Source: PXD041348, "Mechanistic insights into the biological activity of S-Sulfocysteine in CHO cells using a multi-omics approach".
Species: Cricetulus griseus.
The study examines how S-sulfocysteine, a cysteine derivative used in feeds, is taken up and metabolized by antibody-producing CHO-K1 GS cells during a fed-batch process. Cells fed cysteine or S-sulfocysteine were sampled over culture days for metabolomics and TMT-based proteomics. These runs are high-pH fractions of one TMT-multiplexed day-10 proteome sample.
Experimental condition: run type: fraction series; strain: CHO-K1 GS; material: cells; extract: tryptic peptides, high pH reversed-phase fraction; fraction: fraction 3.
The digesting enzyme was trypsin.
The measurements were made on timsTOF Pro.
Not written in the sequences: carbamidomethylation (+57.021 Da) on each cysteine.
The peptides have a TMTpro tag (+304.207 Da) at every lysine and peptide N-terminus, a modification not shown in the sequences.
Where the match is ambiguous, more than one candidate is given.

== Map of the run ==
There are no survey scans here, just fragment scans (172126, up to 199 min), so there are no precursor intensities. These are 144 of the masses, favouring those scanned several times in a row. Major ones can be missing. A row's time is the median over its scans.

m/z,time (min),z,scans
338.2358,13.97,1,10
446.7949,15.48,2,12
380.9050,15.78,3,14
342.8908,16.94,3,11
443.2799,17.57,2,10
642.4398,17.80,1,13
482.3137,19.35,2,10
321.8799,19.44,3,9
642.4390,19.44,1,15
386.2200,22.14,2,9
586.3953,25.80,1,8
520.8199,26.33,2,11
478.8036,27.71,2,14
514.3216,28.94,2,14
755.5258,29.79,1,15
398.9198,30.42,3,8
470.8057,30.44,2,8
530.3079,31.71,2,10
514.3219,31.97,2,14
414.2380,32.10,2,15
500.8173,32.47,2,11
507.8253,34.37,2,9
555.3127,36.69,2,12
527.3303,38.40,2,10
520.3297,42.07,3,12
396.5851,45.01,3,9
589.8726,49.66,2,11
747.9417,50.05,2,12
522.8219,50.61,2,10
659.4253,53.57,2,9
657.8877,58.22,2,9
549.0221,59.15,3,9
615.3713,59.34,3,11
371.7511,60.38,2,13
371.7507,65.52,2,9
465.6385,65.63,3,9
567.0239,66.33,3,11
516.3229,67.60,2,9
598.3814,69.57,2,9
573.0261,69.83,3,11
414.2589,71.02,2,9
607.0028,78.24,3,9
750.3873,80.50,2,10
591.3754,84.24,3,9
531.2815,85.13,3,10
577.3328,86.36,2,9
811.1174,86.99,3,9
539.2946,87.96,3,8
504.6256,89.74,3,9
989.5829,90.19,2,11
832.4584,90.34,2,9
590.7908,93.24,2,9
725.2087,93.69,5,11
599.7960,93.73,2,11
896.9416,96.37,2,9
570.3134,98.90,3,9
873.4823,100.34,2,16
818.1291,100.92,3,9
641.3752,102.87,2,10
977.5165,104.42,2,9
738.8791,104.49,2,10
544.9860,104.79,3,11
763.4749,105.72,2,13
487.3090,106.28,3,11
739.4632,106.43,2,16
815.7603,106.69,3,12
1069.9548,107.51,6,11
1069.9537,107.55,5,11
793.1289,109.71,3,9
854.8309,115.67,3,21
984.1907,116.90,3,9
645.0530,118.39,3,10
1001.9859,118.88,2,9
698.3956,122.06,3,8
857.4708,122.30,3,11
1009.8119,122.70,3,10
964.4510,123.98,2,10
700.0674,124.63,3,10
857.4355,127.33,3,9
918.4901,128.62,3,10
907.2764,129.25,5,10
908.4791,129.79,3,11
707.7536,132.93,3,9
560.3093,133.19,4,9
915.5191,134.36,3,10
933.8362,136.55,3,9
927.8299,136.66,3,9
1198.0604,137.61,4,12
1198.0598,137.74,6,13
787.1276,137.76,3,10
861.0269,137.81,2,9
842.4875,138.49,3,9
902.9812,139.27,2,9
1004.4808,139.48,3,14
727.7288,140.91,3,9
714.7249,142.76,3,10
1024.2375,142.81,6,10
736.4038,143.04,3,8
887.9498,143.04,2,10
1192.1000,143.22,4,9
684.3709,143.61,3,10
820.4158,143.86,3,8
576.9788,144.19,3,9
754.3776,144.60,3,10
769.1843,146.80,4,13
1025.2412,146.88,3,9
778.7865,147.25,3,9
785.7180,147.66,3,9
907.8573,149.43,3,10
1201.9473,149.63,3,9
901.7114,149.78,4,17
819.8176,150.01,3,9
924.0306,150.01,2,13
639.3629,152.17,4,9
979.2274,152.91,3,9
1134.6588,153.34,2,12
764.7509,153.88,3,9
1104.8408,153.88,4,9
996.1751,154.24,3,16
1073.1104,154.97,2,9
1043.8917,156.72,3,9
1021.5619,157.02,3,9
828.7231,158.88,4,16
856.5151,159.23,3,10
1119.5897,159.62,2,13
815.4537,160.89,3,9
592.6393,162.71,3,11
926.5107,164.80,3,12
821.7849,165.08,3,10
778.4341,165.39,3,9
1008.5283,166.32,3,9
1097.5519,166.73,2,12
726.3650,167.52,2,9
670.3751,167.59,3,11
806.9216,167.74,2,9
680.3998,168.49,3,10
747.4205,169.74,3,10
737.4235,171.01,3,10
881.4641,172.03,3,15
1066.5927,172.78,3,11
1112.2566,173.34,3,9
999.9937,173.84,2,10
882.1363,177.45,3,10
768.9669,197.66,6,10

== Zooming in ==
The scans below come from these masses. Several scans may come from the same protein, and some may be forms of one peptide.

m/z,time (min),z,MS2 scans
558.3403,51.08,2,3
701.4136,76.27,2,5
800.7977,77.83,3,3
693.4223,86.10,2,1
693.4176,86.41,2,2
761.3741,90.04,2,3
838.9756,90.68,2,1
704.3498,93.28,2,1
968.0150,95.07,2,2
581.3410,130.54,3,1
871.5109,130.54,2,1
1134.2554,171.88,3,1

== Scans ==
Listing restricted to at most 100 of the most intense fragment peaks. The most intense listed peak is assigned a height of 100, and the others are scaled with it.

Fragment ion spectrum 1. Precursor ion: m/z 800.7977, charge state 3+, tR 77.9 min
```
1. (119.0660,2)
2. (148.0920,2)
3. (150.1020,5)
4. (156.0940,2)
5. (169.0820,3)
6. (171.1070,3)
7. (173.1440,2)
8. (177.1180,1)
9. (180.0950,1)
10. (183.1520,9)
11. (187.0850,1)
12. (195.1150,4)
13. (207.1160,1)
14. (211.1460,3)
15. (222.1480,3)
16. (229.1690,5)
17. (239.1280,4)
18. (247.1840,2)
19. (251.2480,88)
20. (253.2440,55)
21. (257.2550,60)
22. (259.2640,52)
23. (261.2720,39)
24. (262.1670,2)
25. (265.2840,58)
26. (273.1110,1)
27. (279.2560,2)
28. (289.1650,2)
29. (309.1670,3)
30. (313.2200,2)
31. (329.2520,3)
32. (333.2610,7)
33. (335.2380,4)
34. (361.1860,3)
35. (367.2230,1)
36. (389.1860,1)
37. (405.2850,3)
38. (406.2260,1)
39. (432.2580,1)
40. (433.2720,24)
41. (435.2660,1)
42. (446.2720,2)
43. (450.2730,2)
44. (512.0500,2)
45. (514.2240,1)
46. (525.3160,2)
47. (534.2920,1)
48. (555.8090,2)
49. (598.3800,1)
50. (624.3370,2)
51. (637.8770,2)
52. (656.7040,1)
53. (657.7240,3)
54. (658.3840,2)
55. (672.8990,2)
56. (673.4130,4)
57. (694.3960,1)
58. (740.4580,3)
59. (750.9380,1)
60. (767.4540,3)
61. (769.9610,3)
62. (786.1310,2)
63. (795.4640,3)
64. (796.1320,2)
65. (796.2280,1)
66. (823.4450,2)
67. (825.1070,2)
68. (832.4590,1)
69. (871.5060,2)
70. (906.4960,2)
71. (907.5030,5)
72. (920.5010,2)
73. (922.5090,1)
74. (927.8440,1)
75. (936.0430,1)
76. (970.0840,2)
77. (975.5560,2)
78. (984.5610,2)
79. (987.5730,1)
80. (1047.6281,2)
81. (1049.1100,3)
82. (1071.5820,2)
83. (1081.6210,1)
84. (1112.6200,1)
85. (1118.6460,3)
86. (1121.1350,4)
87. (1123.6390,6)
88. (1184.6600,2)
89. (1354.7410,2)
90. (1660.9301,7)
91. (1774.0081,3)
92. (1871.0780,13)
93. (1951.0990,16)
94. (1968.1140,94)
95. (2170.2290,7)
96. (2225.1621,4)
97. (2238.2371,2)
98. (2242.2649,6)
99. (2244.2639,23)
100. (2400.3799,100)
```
Proposed peptides: {"QPPIQSTAGAVPVRNEK": "98%"}
Source protein: Microfibrillar-associated protein 1 (Mfap1, G3H0T7)
Assigned peaks: 405.29 (a1); 433.27 (b1); 624.34 (internal-PPIQST); 672.90 (y10^2); 694.40 (y3); 740.46 (b4); 936.04 (y15^2); 984.56 (y16^2); 1184.66 (b9); 1354.74 (b11); 1660.93 (y13); 1774.01 (y14); 1871.08 (y15); 1951.10 (y16-NH3); 1968.11 (y16); 2400.38 (precursor)

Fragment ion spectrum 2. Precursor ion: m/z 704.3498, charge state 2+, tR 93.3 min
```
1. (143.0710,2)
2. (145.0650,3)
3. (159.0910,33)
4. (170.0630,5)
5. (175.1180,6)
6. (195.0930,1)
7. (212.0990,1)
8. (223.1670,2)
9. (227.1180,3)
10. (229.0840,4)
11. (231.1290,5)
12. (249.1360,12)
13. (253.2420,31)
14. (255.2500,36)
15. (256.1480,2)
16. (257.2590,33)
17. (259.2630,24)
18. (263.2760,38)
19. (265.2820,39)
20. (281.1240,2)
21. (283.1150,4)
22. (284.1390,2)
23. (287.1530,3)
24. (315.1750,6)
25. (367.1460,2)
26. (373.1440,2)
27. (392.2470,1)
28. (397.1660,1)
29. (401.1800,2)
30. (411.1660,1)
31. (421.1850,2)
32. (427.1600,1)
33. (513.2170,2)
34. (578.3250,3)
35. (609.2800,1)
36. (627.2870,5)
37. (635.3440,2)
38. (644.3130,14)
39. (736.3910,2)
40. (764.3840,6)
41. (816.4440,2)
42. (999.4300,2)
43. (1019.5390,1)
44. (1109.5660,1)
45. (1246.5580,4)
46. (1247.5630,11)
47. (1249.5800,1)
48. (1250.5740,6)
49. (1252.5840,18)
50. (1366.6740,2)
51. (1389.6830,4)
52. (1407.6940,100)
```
Proposed peptides: {"SWGEPWGER": "70%"}
Source protein: Cathepsin Z (ctsz, Q9EPP7), if the peptide is right
Assigned peaks: 159.09 (Imm-W); 175.12 (y1); 392.25 (b1); 578.33 (b2); 627.29 (y5-NH3); 635.34 (b3); 644.31 (y5); 736.39 (a4); 764.38 (b4); 999.43 (y8-NH3); 1407.69 (precursor)

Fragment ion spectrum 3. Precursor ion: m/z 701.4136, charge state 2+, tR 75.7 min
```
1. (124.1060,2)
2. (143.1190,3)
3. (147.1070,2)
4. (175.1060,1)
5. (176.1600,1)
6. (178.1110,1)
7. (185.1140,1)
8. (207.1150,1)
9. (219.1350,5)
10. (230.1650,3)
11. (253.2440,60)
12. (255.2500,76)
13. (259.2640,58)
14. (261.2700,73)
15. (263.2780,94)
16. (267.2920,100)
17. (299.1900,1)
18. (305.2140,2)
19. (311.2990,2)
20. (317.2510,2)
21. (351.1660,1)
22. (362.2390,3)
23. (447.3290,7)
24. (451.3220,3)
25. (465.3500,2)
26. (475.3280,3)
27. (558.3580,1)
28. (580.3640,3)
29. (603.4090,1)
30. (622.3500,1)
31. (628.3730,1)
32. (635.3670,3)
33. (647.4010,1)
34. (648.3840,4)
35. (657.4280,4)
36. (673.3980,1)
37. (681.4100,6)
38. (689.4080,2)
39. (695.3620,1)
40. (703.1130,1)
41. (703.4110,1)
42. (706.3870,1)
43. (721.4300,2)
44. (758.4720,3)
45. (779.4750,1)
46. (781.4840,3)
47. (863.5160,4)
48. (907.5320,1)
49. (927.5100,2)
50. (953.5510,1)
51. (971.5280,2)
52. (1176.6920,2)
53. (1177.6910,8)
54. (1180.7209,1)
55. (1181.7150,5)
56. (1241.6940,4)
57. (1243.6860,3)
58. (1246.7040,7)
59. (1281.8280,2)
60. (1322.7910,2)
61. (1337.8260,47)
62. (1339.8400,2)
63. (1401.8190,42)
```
Proposed peptides: {"GIM[+15.9949]VTEK": "75%"}
Source protein: Cathepsin Z (ctsz, Q9EPP7), if the peptide is right
Assigned peaks: 305.21 (intact tag); 362.24 (b1); 447.33 (a2); 451.32 (y1); 475.33 (b2); 558.36 (b3-CH4SO); 580.36 (y2); 622.35 (b3); 657.43 (b4-CH4SO); 681.41 (y3); 703.41 (b4-H2O); 721.43 (b4); 758.47 (b5-CH4SO); 863.52 (y5-CH4SO); 927.51 (y5)

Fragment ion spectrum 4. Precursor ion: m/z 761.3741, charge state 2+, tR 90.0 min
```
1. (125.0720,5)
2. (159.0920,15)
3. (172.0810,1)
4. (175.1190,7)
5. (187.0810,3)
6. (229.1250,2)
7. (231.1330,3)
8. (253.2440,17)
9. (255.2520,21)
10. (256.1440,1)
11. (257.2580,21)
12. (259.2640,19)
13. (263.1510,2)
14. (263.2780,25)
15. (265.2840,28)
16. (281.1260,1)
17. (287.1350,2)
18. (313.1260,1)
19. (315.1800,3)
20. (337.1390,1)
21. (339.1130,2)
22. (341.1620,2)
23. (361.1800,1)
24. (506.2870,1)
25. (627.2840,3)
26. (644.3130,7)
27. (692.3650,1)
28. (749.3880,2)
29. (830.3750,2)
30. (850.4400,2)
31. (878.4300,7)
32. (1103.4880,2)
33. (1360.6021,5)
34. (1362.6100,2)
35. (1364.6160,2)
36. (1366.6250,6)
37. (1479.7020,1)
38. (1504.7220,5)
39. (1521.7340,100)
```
Proposed peptides: {"NSWGEPWGER": "99%"}
Source protein: Cathepsin Z (ctsz, Q9EPP7)
Assigned peaks: 159.09 (Imm-W); 175.12 (y1); 287.14 (y2-NH3); 361.18 (y3); 506.29 (b2); 627.28 (y5-NH3); 644.31 (y5); 692.37 (b3); 749.39 (b4); 830.38 (y7); 850.44 (a5); 878.43 (b5); 1103.49 (y9); 1521.73 (precursor)

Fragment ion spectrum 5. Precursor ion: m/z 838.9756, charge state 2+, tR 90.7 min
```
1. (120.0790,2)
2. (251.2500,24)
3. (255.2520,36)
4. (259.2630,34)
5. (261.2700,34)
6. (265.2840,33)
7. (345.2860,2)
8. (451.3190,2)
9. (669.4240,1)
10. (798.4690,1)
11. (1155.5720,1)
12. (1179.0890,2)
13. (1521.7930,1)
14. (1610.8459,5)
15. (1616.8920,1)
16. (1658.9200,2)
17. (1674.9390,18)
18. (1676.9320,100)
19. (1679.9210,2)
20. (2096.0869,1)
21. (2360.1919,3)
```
Proposed peptides: {"GSLTSEEFAK": "90%"}
Source protein: Vacuolar protein-sorting-associated protein 36 (H671_1g2833, A0A061IPK7)
Assigned peaks: 120.08 (Imm-F); 451.32 (y1); 669.42 (y3); 798.47 (y4); 1155.57 (b8); 1676.93 (precursor)

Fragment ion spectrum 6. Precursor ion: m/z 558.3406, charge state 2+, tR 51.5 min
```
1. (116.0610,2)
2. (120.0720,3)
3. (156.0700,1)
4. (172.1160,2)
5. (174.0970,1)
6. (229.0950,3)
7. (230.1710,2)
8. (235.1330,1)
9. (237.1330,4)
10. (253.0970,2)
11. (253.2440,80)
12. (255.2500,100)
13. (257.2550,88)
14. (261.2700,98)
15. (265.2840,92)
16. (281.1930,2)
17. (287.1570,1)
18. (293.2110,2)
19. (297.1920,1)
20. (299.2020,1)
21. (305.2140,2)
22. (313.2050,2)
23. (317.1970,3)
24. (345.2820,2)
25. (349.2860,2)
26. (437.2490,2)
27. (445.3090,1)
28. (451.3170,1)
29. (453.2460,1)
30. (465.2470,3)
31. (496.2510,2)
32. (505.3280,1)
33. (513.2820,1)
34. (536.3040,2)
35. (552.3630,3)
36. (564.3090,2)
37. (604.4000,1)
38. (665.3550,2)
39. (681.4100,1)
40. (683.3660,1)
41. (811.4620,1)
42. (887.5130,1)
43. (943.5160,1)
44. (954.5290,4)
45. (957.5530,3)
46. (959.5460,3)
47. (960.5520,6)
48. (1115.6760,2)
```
Proposed peptides: unassigned

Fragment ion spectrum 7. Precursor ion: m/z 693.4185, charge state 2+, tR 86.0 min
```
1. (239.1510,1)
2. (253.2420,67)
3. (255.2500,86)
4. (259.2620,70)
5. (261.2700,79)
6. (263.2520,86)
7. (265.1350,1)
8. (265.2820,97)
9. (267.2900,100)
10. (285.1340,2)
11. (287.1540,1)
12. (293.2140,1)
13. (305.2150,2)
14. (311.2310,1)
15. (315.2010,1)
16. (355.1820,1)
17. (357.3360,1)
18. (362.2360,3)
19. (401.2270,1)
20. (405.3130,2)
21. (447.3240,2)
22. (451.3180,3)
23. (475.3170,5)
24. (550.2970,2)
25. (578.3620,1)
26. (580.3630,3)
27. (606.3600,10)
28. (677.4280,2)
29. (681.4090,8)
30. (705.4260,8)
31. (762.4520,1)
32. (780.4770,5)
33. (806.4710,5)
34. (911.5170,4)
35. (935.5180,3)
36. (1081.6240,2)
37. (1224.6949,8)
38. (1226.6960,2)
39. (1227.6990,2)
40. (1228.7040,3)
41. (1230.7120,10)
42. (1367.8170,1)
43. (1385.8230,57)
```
Proposed peptides: {"GIMVTEK": "80%"}
Source protein: Cathepsin Z (ctsz, Q9EPP7), if the peptide is right
Assigned peaks: 305.22 (intact tag); 362.24 (b1); 447.32 (a2); 451.32 (y1); 475.32 (b2); 578.36 (a3); 580.36 (y2); 606.36 (b3); 677.43 (a4); 681.41 (y3); 705.43 (b4); 780.48 (y4); 806.47 (b5); 911.52 (y5); 935.52 (b6); 1385.82 (precursor)

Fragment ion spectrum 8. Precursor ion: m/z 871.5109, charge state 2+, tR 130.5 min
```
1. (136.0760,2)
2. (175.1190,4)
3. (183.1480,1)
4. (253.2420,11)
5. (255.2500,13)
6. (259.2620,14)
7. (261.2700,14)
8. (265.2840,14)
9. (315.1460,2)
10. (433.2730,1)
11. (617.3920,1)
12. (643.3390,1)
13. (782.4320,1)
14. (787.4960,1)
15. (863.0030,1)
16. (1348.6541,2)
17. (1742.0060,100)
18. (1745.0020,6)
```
Proposed peptides: {"QLAGILQAPLEER": "90%"}
Source protein: Vacuolar protein-sorting-associated protein 36 (H671_1g2833, A0A061IPK7)
Assigned peaks: 175.12 (y1); 433.27 (b1); 617.39 (b3); 643.34 (y5); 787.50 (b5); 863.00 (precursor-NH3^2); 1742.01 (precursor)

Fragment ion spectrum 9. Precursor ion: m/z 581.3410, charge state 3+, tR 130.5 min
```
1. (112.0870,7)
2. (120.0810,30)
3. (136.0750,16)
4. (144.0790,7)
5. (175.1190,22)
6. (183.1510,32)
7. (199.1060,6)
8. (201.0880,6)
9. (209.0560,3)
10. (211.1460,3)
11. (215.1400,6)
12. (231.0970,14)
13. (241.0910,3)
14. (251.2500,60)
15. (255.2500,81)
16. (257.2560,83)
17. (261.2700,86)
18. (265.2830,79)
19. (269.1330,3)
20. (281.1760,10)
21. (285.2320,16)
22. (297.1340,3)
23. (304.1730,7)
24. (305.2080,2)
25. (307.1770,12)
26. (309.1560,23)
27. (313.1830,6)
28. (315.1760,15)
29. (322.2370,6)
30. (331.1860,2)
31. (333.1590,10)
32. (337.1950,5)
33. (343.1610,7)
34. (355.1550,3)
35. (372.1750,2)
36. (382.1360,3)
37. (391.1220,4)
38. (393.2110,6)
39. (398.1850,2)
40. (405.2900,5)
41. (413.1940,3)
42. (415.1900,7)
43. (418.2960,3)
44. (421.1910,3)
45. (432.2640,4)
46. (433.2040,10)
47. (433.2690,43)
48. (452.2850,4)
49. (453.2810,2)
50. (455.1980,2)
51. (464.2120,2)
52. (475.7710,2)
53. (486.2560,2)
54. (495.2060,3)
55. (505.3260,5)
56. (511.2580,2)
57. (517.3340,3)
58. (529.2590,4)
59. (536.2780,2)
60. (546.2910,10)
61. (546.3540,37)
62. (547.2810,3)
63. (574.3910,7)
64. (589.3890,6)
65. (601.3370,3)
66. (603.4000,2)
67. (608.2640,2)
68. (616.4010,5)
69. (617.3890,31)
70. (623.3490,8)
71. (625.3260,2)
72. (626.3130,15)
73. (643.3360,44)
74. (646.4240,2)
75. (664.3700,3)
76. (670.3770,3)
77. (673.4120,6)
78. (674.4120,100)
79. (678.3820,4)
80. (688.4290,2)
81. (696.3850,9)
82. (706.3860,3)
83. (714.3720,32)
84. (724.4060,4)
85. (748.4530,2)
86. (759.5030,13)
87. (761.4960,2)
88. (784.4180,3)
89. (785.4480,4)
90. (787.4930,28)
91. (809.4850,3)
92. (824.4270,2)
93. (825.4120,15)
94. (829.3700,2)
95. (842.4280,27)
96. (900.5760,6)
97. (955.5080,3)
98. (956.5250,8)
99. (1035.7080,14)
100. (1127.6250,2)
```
The same neutral mass as scan 8, in a different charge state and at about the same time. Shared peaks include scan 8's b1, b3, b5, y1 and y5.
Proposed peptides: {"QLAGILQAPLEER": "99%"}
Source protein: Vacuolar protein-sorting-associated protein 36 (H671_1g2833, A0A061IPK7)
Assigned peaks: 112.09 (Imm-R-NH3); 175.12 (y1); 313.18 (internal-LQA); 372.18 (internal-LEE); 415.19 (y3-H2O); 433.20 (y3); 433.27 (b1); 529.26 (y4-NH3); 546.29 (y4); 546.35 (b2); 589.39 (a3); 617.39 (b3); 625.33 (y5-H2O); 626.31 (y5-NH3); 643.34 (y5); 674.41 (b4); 714.37 (y6); 759.50 (a5); 787.49 (b5); 824.43 (y7-H2O); 825.41 (y7-NH3); 842.43 (y7); 900.58 (b6); 955.51 (y8)

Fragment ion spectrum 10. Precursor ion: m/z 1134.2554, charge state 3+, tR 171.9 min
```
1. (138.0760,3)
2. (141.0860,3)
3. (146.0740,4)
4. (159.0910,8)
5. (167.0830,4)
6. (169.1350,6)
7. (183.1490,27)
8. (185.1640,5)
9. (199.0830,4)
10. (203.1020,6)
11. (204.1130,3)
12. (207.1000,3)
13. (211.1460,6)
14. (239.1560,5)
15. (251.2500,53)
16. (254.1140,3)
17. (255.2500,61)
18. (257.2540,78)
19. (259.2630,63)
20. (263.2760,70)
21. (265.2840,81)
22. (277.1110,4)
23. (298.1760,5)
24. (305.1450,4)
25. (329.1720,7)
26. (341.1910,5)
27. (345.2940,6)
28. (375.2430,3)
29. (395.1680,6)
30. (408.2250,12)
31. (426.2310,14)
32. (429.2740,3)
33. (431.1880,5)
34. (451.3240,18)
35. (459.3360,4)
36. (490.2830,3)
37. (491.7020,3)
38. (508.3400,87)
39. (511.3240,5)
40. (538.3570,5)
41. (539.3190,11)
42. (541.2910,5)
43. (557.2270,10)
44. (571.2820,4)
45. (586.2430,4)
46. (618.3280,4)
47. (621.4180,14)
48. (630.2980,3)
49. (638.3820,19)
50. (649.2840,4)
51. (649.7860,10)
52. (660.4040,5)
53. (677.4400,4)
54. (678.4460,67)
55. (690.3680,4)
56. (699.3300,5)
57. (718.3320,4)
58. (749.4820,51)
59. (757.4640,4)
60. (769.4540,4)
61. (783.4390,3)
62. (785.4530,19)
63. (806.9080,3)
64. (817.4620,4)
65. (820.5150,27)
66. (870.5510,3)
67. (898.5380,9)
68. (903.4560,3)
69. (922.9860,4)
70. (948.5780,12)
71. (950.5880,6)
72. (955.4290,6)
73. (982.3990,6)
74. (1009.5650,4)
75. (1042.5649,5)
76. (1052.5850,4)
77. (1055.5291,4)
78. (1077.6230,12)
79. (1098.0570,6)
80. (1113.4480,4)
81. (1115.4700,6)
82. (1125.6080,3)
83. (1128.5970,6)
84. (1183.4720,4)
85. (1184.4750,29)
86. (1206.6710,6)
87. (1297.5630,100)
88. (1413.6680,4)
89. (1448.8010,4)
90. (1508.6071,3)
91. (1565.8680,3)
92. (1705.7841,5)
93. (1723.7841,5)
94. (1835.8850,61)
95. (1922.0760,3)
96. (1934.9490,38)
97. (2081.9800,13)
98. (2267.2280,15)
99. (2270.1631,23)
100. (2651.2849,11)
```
Proposed peptides: {"NNECCMAIPLSQIVFIEEQAAGIGK": "99%"}
Source protein: Vacuolar protein-sorting-associated protein 36 (H671_1g2833, A0A061IPK7)
Assigned peaks: 298.18 (internal-PLS); 375.24 (y5^2); 426.23 (internal-PLSQ); 451.32 (y1); 508.34 (y2); 539.32 (y8^2); 621.42 (y3); 638.38 (internal-PLSQIV); 678.45 (y4); 749.48 (y5); 783.44 (y12^2); 820.52 (y6); 948.58 (y7); 982.40 (b5); 1052.59 (y17^2); 1077.62 (y8); 1113.45 (b6); 1128.60 (precursor-NH3^3); 1184.48 (b7); 1206.67 (y9); 1297.56 (b8); 1448.80 (y11-H2O); 1565.87 (y12); 1705.78 (b12-NH3); 1835.89 (b13); 1934.95 (b14); 2081.98 (b15)

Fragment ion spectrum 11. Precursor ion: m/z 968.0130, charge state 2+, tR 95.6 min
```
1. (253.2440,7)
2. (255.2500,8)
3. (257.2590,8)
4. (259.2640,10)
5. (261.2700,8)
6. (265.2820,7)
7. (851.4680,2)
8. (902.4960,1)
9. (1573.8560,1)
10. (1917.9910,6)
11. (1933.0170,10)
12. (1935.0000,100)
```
Proposed peptides: {"RWESVPVSQSLQTN": "60%"}
Source protein: Vacuolar protein-sorting-associated protein 36 (H671_1g2833, A0A061IPK7), if the peptide is right
Assigned peaks: 851.47 (b12^2); 1573.86 (b11)

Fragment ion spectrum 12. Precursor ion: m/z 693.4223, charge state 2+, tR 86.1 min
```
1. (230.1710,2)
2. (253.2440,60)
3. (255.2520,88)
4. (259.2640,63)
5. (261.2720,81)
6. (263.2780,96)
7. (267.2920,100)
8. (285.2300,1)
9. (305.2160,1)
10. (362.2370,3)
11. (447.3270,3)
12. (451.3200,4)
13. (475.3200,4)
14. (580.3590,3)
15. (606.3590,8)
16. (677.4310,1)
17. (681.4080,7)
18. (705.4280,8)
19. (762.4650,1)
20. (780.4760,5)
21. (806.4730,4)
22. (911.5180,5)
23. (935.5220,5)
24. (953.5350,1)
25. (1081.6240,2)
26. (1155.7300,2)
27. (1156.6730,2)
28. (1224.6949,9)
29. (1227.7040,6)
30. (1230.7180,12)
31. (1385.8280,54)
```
Proposed peptides: {"GIMVTEK": "90%"}
Source protein: Cathepsin Z (ctsz, Q9EPP7)
Assigned peaks: 305.22 (intact tag); 362.24 (b1); 447.33 (a2); 451.32 (y1); 475.32 (b2); 580.36 (y2); 606.36 (b3); 677.43 (a4); 681.41 (y3); 705.43 (b4); 762.47 (y4-H2O); 780.48 (y4); 806.47 (b5); 911.52 (y5); 935.52 (b6); 1385.83 (precursor)

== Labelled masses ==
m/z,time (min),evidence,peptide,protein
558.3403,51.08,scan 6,unassigned,-
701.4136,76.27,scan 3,GIM[+15.9949]VTEK (uncertain),"ctsz, if the peptide is right"
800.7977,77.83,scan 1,QPPIQSTAGAVPVRNEK,Mfap1
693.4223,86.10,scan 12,GIMVTEK,ctsz
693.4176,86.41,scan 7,GIMVTEK (uncertain),"ctsz, if the peptide is right"
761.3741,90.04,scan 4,NSWGEPWGER,ctsz
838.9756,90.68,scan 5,GSLTSEEFAK,Vacuolar protein-sorting-associated protein 36 (A0A061IPK7)
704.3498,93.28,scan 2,SWGEPWGER (uncertain),"ctsz, if the peptide is right"
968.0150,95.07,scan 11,RWESVPVSQSLQTN (uncertain),"Vacuolar protein-sorting-associated protein 36 (A0A061IPK7), if the peptide is right"
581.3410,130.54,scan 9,QLAGILQAPLEER,Vacuolar protein-sorting-associated protein 36 (A0A061IPK7)
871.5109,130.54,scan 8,QLAGILQAPLEER,Vacuolar protein-sorting-associated protein 36 (A0A061IPK7)
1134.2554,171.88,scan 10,NNECCMAIPLSQIVFIEEQAAGIGK,Vacuolar protein-sorting-associated protein 36 (A0A061IPK7)

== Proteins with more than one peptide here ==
- Scans 4 and 12: 2 peptides of Cathepsin Z (ctsz, Q9EPP7). These scans cover residues 217-223 and 264-273 of its 306 residues. Scans 2, 3 and 7 may belong here too.
- Scans 5, 8, 9 and 10: 3 peptides of Vacuolar protein-sorting-associated protein 36 (H671_1g2833, A0A061IPK7). These scans cover residues 68-92, 262-274 and 349-358 of its 400 residues. Scan 11 may belong here too.